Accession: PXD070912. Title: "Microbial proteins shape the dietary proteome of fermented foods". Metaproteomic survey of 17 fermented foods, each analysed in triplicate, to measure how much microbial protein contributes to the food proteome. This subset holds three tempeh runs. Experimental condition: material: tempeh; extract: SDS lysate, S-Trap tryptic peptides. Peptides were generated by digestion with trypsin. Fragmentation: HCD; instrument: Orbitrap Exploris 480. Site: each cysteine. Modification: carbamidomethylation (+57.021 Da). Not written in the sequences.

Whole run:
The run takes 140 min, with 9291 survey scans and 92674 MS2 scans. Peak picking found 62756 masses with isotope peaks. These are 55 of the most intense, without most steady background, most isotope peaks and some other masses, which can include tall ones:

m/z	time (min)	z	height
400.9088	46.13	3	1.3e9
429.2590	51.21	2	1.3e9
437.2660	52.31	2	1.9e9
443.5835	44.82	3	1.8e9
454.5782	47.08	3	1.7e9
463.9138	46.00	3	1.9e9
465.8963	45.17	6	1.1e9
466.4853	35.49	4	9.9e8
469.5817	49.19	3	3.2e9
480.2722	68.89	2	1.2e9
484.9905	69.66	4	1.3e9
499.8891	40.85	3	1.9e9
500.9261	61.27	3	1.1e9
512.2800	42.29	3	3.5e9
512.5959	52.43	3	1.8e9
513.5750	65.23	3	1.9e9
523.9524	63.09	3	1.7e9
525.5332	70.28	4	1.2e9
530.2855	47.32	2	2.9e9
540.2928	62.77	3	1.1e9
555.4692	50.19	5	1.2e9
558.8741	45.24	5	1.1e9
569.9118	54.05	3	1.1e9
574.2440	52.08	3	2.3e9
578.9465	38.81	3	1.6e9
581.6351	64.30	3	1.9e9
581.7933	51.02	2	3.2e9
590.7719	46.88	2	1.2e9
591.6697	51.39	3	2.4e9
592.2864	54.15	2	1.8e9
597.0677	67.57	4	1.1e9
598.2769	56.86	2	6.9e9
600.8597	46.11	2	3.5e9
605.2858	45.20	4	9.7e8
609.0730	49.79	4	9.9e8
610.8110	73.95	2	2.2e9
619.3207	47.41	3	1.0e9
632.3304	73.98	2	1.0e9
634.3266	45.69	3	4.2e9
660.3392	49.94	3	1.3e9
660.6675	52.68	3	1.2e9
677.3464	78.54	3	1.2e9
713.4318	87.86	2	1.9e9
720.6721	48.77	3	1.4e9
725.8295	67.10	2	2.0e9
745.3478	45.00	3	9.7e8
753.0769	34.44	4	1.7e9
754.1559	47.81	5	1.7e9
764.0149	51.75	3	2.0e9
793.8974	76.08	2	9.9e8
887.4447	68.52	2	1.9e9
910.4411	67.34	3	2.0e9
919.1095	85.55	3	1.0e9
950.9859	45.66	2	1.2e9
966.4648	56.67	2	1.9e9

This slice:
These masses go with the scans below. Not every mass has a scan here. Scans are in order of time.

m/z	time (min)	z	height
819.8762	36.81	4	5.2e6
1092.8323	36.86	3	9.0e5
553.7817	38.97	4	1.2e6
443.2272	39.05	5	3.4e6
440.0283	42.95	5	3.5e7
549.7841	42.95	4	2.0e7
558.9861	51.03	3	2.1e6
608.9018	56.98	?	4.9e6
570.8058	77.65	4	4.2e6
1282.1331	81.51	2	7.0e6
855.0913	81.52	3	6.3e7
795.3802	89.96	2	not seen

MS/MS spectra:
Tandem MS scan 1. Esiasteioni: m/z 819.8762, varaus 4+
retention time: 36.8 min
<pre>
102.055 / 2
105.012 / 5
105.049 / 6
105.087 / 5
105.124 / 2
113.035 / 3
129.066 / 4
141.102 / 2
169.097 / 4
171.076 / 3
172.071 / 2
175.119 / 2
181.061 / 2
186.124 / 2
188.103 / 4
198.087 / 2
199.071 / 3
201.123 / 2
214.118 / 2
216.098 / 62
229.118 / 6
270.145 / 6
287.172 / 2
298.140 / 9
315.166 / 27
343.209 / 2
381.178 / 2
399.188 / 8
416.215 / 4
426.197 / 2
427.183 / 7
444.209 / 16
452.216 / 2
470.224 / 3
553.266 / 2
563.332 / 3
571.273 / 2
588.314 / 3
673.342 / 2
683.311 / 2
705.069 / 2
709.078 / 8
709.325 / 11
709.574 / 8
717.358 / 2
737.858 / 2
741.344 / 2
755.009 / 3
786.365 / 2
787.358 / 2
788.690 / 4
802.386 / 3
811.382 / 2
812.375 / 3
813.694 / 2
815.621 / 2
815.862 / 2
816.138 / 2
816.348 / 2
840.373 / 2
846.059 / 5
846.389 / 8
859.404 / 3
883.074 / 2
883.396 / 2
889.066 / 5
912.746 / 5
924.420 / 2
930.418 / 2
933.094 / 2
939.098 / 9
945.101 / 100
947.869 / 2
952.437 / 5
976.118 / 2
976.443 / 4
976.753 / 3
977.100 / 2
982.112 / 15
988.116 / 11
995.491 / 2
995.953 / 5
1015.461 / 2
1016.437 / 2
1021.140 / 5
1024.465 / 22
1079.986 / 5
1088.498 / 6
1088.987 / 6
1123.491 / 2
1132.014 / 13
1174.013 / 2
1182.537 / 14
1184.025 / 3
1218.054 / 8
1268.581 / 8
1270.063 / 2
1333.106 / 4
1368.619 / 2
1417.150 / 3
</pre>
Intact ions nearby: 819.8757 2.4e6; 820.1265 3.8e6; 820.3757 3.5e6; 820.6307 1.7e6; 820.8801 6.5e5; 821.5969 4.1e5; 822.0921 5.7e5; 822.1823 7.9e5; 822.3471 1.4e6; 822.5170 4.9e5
Likeliest peptide: TNVEPAETATSQGSGENEENKEKEESSAPAR (confident)
Peak annotations:
  102.055 imm E
  141.102 internal PA-CO
  169.097 internal PA
  175.119 y1
  186.124 internal NV-CO
  188.103 a2
  198.087 b2-H2O
  199.071 b2-NH3
  201.123 internal VE-CO
  214.118 internal NV
  216.098 b2
  229.118 internal VE
  287.172 a3
  298.140 b3-NH3
  315.166 b3
  343.209 y3
  399.188 internal PAET
  416.215 a4
  426.197 b4-H2O
  427.183 b4-NH3
  444.209 b4
  470.224 internal PAETA
  571.273 internal PAETAT
  588.314 y6
  673.342 y12++
  683.311 y19+++
  717.358 y7
  737.858 y13++
  741.344 b7
  755.009 y21+++
  788.690 y22+++
  802.386 y14++
  812.375 y23+++
  815.621 p-NH3++++
  846.059 y24+++
  846.389 y8
  859.404 y15++
  889.066 y25+++
  912.746 y26+++
  945.101 y27+++
  952.437 y17++
  988.116 y28+++
  995.953 y18++
  1015.461 y19-H2O++
  1021.140 y29+++
  1024.465 y19++
  1079.986 y20-NH3++
  1088.498 y20++
  1123.491 y21-NH3++
  1132.014 y21++
  1174.013 y22-NH3++
  1182.537 y22++
  1218.054 y23++
  1268.581 y24++
  1333.106 y25++
  1368.619 y26++
  1417.150 y27++

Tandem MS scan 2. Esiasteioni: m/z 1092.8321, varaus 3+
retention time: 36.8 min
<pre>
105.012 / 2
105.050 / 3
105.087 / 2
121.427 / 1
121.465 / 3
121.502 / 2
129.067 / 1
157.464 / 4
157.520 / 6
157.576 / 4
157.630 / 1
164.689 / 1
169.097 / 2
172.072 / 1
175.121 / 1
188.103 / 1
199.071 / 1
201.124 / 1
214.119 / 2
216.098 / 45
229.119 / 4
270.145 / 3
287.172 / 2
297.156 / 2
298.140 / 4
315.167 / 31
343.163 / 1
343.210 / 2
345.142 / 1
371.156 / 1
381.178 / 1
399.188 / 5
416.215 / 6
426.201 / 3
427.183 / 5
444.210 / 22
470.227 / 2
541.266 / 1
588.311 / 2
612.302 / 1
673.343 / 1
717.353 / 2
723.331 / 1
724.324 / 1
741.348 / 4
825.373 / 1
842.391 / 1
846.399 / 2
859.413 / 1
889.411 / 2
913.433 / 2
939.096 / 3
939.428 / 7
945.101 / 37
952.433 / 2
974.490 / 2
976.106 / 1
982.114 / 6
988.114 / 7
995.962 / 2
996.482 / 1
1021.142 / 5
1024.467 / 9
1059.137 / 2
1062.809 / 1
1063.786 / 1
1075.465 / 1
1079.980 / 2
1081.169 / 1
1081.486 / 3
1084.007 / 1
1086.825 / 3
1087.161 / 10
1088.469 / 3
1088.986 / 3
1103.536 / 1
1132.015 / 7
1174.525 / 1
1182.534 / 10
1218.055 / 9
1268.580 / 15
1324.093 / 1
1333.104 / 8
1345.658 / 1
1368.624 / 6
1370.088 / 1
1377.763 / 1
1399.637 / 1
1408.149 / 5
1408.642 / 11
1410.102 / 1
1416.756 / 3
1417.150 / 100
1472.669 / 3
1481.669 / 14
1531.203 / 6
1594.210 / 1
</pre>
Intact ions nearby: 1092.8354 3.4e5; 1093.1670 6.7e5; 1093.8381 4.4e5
Same neutral mass as scan 1, in a different charge state and at about the same time. Shared peaks include that scan's y22++, y23++, y24++, y25++, y26++, y27++, y28+++ and y29+++.
Likeliest peptide: TNVEPAETATSQGSGENEENKEKEESSAPAR (confident)
Peak annotations:
  169.097 internal PA
  175.121 y1
  188.103 a2
  199.071 b2-NH3
  201.124 internal VE-CO
  214.119 internal NV
  216.098 b2
  229.119 internal VE
  287.172 a3
  297.156 b3-H2O
  298.140 b3-NH3
  315.167 b3
  343.163 internal NVE
  343.210 y3
  399.188 internal PAET
  416.215 a4
  426.201 b4-H2O
  427.183 b4-NH3
  444.210 b4
  470.227 internal PAETA
  541.266 b5
  588.311 y6
  612.302 b6
  673.343 y12++
  717.353 y7
  723.331 b7-H2O
  724.324 b7-NH3
  741.348 b7
  825.373 b8-NH3
  842.391 b8
  846.399 y8
  859.413 y15++
  913.433 b9
  952.433 y17++
  974.490 y9
  988.114 y28+++
  995.962 y18++
  996.482 b10-H2O
  1021.142 y29+++
  1024.467 y19++
  1079.980 y20-NH3++
  1086.825 p-H2O+++
  1087.161 p-NH3+++
  1103.536 y10
  1132.015 y21++
  1182.534 y22++
  1218.055 y23++
  1268.580 y24++
  1324.093 y25-H2O++
  1333.104 y25++
  1345.658 y12
  1368.624 y26++
  1408.149 y27-H2O++
  1408.642 y27-NH3++
  1417.150 y27++
  1472.669 y28-H2O++
  1481.669 y28++
  1531.203 y29++

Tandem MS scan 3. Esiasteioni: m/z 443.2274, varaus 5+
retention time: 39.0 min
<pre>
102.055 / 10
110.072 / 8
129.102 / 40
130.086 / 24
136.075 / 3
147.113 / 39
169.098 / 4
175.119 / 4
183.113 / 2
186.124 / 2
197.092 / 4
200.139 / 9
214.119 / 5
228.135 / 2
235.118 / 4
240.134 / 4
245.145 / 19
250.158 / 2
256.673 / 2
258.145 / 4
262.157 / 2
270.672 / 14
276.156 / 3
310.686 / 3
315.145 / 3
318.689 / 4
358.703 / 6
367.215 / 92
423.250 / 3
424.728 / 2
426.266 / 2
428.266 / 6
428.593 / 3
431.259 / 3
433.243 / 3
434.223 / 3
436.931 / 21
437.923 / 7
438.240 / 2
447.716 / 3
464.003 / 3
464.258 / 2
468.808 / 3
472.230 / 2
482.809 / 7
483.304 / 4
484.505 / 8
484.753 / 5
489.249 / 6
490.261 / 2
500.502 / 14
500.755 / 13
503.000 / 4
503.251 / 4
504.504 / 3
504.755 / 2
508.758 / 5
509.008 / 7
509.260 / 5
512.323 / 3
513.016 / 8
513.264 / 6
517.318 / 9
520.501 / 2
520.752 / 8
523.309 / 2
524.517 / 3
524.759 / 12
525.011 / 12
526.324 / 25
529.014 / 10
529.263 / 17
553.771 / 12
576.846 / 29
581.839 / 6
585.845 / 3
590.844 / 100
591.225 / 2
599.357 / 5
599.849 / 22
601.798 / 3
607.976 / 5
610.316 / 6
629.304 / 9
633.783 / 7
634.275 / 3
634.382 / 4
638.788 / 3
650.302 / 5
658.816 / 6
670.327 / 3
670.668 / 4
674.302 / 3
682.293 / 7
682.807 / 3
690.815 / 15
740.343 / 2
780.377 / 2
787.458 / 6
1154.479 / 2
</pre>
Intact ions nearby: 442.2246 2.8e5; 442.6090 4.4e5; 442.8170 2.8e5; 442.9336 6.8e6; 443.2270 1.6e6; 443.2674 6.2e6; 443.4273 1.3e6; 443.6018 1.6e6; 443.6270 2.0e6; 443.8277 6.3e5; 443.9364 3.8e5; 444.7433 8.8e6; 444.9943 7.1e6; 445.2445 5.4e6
Likeliest peptide: VNLERPM[Oxidation]HLEEDPHAPRR (confident)
Peak annotations:
  102.055 imm E
  110.072 imm H
  175.119 y1
  186.124 a2
  197.092 b2-NH3
  214.119 b2
  245.145 y6+++
  250.158 y4++
  318.689 y5++
  358.703 y6-NH3++
  367.215 y6++
  424.728 y7++
  438.240 b4-H2O
  489.249 y8++
  553.771 y9++
  601.798 y10-NH3++
  610.316 y10++
  629.304 y15+++
  670.327 y11-NH3++
  740.343 b12++

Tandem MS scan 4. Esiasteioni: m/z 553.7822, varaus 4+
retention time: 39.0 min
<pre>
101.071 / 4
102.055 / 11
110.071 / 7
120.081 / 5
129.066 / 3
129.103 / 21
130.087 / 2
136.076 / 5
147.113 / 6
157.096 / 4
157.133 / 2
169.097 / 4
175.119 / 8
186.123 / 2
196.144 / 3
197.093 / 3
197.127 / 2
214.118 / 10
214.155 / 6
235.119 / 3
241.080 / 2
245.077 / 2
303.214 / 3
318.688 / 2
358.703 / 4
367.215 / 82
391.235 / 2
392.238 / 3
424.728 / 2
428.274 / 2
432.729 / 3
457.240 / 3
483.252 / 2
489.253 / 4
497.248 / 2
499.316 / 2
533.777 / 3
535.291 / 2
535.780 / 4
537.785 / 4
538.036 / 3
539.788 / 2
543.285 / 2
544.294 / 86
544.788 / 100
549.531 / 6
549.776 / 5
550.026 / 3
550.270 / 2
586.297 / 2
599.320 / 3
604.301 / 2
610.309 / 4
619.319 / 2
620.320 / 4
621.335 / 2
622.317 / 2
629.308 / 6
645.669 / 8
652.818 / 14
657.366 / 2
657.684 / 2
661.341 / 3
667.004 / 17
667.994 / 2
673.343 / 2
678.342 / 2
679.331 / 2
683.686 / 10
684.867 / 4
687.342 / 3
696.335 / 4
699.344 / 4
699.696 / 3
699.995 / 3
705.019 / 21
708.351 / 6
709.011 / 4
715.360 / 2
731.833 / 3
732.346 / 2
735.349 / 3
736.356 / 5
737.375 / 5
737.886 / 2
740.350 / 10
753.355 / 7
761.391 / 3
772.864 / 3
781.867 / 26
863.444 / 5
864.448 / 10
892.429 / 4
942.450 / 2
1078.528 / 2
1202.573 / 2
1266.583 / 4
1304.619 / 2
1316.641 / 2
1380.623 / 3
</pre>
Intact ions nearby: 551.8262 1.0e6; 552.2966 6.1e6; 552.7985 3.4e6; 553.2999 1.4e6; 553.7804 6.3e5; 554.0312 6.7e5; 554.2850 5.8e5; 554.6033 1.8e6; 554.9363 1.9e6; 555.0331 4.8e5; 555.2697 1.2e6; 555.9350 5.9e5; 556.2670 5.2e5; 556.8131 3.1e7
Same neutral mass as scan 3, in a different charge state and at about the same time. Recurring here: that scan's b12++, y1, y5++, y6++, y7++, y8++, y10++ and y15+++.
Likeliest peptide: VNLERPM[Oxidation]HLEEDPHAPRR (confident)
Peak annotations:
  102.055 imm E
  110.071 imm H
  169.097 internal AP
  175.119 y1
  186.123 a2
  197.093 b2-NH3
  214.118 b2
  235.119 internal PH
  245.077 internal ED
  318.688 y5++
  358.703 y6-NH3++
  367.215 y6++
  424.728 y7++
  428.274 y3
  489.253 y8++
  497.248 b8++
  499.316 y4
  537.785 p-CH4SO++++
  538.036 p-CH4SO++++ isotope
  544.788 b9-H2O++
  586.297 y14+++
  610.309 y10++
  629.308 y15+++
  667.004 y16+++
  705.019 y17+++
  731.833 b12-NH3++
  740.350 b12++

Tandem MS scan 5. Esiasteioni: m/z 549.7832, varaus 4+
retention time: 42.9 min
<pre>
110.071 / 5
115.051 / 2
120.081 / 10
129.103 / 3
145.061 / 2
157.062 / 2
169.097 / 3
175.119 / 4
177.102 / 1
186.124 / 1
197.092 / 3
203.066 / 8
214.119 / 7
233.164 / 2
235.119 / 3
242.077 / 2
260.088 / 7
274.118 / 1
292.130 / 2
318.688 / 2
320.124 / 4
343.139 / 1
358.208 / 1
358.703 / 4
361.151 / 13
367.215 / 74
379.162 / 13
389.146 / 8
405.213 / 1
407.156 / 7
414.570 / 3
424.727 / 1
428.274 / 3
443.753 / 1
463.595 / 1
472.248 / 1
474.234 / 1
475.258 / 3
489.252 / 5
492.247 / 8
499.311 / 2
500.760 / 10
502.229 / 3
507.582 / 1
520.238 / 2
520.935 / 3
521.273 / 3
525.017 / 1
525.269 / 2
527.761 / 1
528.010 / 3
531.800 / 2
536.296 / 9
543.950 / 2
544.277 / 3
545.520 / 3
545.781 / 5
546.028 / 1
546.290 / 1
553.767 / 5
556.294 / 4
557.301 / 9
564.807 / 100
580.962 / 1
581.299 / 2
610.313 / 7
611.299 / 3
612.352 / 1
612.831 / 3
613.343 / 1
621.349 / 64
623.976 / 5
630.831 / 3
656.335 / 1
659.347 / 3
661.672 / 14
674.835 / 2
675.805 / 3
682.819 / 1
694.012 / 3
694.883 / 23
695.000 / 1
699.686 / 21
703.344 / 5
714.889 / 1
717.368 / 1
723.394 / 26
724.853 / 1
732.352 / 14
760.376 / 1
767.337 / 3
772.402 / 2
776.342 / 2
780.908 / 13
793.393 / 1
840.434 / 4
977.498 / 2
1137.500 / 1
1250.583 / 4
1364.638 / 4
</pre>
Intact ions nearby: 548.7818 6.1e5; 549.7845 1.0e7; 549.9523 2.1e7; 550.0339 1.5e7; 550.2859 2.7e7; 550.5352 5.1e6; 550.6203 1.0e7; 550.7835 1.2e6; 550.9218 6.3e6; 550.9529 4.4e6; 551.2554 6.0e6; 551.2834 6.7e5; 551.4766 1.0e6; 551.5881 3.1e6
Relative to scan 4, the neutral mass is about 16.00 Da lighter. Recurring here: that scan's b2, y1, y3, y4, y5++, y6++ and y7++. Shifted by that mass, divided by the ion's charge: scan 4's b8++ to 489.252, b12++ to 732.352, y14+++ to 580.962, y15+++ to 623.976, y16+++ to 661.672.
Likeliest peptide: VNLERPMHLEEDPHAPRR (confident)
Peak annotations:
  110.071 imm H
  175.119 y1
  186.124 a2
  197.092 b2-NH3
  214.119 b2
  318.688 y5++
  358.703 y6-NH3++
  367.215 y6++
  424.727 y7++
  428.274 y3
  489.252 b8++
  499.311 y4
  525.017 y17++++
  525.269 y17++++ isotope
  553.767 y9++
  580.962 y14+++
  581.299 y14+++ isotope
  610.313 b10++
  612.352 b5
  623.976 y15+++
  661.672 y16+++
  674.835 b11++
  699.686 y17+++
  732.352 b12++
  840.434 b7
  977.498 b8

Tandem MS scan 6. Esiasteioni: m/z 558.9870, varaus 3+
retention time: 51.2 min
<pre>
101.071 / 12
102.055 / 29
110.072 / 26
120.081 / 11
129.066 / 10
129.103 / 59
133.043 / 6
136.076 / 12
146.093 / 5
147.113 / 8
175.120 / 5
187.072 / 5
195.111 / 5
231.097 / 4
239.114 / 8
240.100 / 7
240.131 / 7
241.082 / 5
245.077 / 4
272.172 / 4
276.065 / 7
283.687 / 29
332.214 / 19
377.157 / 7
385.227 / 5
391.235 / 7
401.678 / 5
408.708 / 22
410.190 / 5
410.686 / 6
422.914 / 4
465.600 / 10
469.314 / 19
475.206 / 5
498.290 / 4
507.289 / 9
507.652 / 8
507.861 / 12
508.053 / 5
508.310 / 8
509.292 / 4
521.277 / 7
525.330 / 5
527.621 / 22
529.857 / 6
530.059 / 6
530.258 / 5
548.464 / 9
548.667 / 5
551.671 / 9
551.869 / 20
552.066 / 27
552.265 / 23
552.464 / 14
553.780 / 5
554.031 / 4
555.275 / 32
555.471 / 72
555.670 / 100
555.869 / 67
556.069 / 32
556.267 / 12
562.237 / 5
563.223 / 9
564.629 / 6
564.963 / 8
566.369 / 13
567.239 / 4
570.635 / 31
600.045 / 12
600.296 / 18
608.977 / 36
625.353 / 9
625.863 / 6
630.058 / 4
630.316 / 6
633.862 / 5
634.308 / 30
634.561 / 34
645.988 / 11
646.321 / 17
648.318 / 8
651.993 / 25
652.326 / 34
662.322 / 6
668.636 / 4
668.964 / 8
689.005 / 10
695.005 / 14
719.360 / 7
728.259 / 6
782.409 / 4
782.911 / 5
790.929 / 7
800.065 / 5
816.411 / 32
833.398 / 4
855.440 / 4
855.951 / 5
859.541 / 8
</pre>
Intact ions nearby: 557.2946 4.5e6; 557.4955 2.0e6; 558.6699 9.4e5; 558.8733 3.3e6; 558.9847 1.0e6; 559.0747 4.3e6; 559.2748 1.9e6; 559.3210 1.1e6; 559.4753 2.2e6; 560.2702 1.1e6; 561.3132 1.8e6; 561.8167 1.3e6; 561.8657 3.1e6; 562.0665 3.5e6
Likeliest peptide: KAVAVPPPVPAAAEETK (probable)
Peak annotations:
  102.055 imm E
  129.103 y1-H2O
  147.113 y1
  283.687 b6++
  332.214 b7++
  408.708 y8++
  469.314 b5
  566.369 b6
  630.316 y6-H2O
  648.318 y6
  719.360 y7
  816.411 y8
  859.541 b9

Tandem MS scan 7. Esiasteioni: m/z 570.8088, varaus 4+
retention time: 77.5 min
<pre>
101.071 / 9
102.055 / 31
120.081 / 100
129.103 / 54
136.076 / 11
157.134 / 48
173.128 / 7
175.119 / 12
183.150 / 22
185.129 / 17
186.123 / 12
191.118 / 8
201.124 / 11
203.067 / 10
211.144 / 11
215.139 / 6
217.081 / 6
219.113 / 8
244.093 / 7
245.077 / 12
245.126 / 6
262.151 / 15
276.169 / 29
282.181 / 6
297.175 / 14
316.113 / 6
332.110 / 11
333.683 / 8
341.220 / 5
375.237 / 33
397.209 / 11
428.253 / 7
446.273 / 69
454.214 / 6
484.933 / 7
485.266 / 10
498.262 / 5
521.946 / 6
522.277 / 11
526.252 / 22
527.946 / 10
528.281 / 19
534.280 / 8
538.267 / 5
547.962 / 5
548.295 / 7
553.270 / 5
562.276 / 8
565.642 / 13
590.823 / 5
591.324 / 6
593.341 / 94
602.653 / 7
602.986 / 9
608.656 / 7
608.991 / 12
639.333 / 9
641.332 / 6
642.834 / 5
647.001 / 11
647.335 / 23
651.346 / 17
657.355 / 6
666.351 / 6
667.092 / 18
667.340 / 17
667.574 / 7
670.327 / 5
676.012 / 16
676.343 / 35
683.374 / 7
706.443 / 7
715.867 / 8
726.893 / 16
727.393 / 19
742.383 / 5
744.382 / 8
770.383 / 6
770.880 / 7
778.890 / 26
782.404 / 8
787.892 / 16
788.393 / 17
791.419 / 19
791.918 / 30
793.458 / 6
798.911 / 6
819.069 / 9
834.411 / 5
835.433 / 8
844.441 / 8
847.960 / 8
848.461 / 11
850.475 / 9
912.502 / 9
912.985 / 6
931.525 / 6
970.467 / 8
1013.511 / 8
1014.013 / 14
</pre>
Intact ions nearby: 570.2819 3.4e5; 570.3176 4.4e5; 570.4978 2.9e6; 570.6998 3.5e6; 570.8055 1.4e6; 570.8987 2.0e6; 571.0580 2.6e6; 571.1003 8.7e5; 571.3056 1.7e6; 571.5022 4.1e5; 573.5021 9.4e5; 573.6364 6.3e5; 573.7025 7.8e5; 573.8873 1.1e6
Likeliest peptide: GKLEKLFDQQNEGSIFAISR (confident)
Peak annotations:
  101.071 imm Q
  102.055 imm E
  120.081 imm F
  175.119 y1
  186.123 b2
  245.126 y2-NH3
  262.151 y2
  282.181 b3-NH3
  297.175 y5++
  375.237 y3
  428.253 b4
  446.273 y4
  593.341 y5
  642.834 b11-NH3++
  651.346 b11++
  715.867 b12++
  744.382 b13++
  778.890 b14-H2O++
  787.892 b14++
  788.393 b14++ isotope
  793.458 y7
  835.433 b15-H2O++
  844.441 b15++
  850.475 y8
  931.525 b8

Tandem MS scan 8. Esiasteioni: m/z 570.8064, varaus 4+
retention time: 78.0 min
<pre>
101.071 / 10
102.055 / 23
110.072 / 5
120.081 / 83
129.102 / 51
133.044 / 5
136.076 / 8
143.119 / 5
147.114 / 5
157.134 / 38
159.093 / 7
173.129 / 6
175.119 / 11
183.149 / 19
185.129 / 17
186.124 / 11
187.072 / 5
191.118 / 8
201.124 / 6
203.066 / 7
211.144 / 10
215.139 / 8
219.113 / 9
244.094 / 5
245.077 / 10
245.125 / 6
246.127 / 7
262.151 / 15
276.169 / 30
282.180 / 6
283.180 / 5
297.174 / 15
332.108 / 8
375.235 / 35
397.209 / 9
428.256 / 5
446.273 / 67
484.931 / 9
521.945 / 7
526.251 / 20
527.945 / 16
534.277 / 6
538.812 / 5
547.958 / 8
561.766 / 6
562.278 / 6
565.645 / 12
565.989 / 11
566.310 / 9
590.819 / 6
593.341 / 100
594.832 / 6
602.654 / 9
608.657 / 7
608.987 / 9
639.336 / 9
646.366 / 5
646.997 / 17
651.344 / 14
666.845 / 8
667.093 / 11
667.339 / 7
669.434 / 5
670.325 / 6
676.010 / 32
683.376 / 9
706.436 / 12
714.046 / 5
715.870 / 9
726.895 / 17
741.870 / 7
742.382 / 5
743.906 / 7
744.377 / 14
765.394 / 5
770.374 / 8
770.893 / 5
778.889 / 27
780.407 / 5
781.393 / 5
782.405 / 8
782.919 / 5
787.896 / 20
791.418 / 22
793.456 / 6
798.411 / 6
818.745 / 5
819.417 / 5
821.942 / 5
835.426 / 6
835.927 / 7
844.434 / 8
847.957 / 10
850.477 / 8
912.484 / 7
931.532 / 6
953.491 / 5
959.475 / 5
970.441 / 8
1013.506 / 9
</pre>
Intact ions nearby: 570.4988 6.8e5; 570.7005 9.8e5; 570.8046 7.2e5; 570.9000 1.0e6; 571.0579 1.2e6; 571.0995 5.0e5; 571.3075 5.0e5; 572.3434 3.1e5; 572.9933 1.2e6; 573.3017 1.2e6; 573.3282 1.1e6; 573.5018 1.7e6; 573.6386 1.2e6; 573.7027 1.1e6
Same precursor as scan 7 and at about the same time. The peaks in common include that scan's y1, y2, y3, y4, y5, y5++, y7 and y8.
Likeliest peptide: GKLEKLFDQQNEGSIFAISR (confident)
Peak annotations:
  101.071 imm Q
  102.055 imm E
  120.081 imm F
  157.134 internal AI-CO
  173.129 internal SI-CO
  175.119 y1
  185.129 internal AI
  186.124 b2
  187.072 internal EG
  191.118 internal FA-CO
  201.124 internal SI
  219.113 internal FA
  244.094 internal DQ
  245.125 y2-NH3
  262.151 y2
  282.180 b3-NH3
  297.174 y5++
  375.235 y3
  428.256 b4
  446.273 y4
  566.310 p-H2O++++
  593.341 y5
  651.344 b11++
  669.434 b6
  715.870 b12++
  744.377 b13++
  778.889 b14-H2O++
  787.896 b14++
  793.456 y7
  835.426 b15-H2O++
  835.927 b15-NH3++
  844.434 b15++
  850.477 y8
  931.532 b8
  953.491 b17++

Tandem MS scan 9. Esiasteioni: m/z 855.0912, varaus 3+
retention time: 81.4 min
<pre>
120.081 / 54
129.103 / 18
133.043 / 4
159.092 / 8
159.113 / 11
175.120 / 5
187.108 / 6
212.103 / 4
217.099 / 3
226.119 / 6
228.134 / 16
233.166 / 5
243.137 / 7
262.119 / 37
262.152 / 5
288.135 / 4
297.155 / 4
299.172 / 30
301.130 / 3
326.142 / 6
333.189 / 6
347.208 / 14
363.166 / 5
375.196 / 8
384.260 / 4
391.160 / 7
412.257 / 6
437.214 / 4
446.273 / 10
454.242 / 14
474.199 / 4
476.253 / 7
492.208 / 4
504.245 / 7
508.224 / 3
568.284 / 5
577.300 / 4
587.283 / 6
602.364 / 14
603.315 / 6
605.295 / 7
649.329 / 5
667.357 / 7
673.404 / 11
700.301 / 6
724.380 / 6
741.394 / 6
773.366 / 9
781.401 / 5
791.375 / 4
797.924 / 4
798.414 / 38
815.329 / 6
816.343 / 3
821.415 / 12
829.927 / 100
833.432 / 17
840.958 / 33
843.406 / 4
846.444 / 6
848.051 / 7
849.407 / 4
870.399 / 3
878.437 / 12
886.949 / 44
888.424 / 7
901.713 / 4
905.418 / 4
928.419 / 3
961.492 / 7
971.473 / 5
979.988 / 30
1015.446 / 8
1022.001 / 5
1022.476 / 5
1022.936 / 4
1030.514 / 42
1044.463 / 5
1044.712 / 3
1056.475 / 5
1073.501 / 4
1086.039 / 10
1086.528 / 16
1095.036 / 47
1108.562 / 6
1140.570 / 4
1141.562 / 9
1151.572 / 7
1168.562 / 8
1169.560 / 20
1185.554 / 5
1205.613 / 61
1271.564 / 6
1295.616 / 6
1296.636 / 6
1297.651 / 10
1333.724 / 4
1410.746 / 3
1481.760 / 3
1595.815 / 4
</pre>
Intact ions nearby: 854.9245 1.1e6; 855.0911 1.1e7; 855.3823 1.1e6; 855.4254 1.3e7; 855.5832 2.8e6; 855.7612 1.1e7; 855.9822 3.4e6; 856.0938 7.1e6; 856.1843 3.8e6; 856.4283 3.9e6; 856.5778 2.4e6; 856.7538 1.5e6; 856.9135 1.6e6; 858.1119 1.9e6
Likeliest peptide: GGFIETWNPNNKPFQCAGVALSR (confident)
Peak annotations:
  120.081 imm F
  133.043 imm C(cam)
  159.092 imm W
  175.120 y1
  212.103 internal NP
  228.134 internal AGV
  262.119 b3
  262.152 y2
  288.135 internal TW
  299.172 internal AGVA
  301.130 internal WN
  446.273 y4
  454.242 internal PNNK
  476.253 a5
  504.245 b5
  577.300 a6
  587.283 b6-H2O
  602.364 y6
  603.315 y11++
  605.295 b6
  667.357 y12++
  673.404 y7
  724.380 y13++
  773.366 b7-H2O
  781.401 y14++
  791.375 b7
  821.415 y15-NH3++
  829.927 y15++
  833.432 y8
  878.437 y16-NH3++
  886.949 y16++
  905.418 b8
  961.492 y9
  971.473 y17-NH3++
  979.988 y17++
  1022.001 y18-NH3++
  1030.514 y18++
  1086.039 y19-H2O++
  1086.528 y19-NH3++
  1108.562 y10
  1205.613 y11

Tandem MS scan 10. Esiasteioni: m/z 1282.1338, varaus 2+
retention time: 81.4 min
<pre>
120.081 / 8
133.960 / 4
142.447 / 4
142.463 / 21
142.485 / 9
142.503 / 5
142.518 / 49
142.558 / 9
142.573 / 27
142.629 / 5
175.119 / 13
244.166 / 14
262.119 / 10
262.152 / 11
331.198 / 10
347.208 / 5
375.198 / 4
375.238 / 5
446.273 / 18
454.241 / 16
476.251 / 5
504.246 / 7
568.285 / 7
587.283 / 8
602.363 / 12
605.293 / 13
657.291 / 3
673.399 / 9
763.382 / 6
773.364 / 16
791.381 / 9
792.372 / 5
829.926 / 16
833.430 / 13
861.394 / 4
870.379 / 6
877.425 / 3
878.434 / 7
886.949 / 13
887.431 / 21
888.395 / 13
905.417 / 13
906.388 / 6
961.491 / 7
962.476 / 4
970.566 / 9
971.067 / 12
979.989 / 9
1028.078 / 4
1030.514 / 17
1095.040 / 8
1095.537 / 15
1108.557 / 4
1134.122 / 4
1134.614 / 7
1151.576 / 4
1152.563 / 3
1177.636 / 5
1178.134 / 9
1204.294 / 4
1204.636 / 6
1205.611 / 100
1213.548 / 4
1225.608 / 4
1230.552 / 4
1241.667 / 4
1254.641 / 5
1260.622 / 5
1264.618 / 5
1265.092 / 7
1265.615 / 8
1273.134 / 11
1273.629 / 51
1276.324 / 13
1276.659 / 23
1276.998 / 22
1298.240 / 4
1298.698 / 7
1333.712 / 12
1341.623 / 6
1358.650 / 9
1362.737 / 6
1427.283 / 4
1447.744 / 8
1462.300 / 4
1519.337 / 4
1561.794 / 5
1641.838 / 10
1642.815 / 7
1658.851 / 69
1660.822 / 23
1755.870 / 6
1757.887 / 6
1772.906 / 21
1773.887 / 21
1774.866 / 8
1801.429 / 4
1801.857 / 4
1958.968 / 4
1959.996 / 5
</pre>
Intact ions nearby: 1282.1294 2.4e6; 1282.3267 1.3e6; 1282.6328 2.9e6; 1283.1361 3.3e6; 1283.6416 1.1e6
Same neutral mass as scan 9, at another charge and at about the same time. Recurring here: scan 9's y8, y9, y10, y11, y15++, y16++, y17++ and y18++.
Likeliest peptide: GGFIETWNPNNKPFQCAGVALSR (confident)
Peak annotations:
  120.081 imm F
  175.119 y1
  262.119 b3
  262.152 y2
  375.238 y3
  446.273 y4
  454.241 internal PNNK
  476.251 a5
  504.246 b5
  587.283 b6-H2O
  602.363 y6
  605.293 b6
  673.399 y7
  763.382 a7
  773.364 b7-H2O
  791.381 b7
  829.926 y15++
  833.430 y8
  877.425 a8
  878.434 y16-NH3++
  886.949 y16++
  888.395 b8-NH3
  905.417 b8
  961.491 y9
  979.989 y17++
  1030.514 y18++
  1095.040 y19++
  1095.537 y19++ isotope
  1108.557 y10
  1205.611 y11
  1230.552 b11
  1273.134 p-H2O++
  1273.629 p-NH3++
  1333.712 y12
  1341.623 b12-NH3
  1358.650 b12
  1447.744 y13
  1561.794 y14
  1658.851 y15
  1755.870 y16-NH3
  1958.968 y17

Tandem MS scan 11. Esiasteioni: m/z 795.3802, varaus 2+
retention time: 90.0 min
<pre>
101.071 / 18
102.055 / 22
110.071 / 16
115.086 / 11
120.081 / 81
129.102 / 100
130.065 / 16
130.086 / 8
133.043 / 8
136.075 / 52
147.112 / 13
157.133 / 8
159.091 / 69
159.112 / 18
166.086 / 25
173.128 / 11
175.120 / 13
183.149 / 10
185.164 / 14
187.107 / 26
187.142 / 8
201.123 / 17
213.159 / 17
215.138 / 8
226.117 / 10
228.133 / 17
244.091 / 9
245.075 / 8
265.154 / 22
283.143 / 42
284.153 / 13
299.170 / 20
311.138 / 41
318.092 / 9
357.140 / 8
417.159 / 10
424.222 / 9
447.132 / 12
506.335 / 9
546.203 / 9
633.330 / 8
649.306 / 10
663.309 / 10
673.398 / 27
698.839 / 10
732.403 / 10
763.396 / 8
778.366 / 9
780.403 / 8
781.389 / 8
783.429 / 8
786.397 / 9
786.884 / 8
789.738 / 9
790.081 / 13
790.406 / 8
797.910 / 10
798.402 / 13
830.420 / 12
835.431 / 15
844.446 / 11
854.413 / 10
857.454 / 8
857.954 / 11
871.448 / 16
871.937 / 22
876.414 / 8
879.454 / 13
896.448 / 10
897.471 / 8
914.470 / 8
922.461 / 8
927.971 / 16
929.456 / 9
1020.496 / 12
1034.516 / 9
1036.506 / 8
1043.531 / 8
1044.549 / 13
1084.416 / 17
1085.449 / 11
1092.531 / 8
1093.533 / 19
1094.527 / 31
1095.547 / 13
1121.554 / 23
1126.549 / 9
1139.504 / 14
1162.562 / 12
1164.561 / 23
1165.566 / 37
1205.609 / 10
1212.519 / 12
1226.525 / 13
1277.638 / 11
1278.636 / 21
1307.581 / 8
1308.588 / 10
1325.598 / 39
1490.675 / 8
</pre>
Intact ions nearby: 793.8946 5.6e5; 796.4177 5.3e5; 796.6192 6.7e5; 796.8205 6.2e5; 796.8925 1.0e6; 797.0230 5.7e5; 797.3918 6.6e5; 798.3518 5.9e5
Likeliest peptide: VSDDEFNNYKLVF (confident)
Peak annotations:
  102.055 imm E
  120.081 imm F
  136.075 imm Y
  159.112 a2
  166.086 y1
  187.107 b2
  265.154 y2
  318.092 internal SDD
  417.159 b4
  447.132 internal SDDE
  506.335 y4
  546.203 b5
  663.309 b11++
  783.429 y6
  897.471 y7
  1044.549 y8
  1084.416 b9
  1212.519 b10
  1307.581 b11-H2O
  1308.588 b11-NH3
  1325.598 b11
  1490.675 y12

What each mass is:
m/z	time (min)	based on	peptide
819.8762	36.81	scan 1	TNVEPAETATSQGSGENEENKEKEESSAPAR
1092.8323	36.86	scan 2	TNVEPAETATSQGSGENEENKEKEESSAPAR
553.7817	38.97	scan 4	VNLERPM[Oxidation]HLEEDPHAPRR
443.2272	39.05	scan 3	VNLERPM[Oxidation]HLEEDPHAPRR
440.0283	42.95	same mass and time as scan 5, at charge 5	VNLERPMHLEEDPHAPRR
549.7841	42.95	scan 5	VNLERPMHLEEDPHAPRR
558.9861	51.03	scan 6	KAVAVPPPVPAAAEETK
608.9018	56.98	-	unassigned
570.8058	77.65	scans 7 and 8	GKLEKLFDQQNEGSIFAISR
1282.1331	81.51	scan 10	GGFIETWNPNNKPFQCAGVALSR
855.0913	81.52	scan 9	GGFIETWNPNNKPFQCAGVALSR
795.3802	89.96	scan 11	VSDDEFNNYKLVF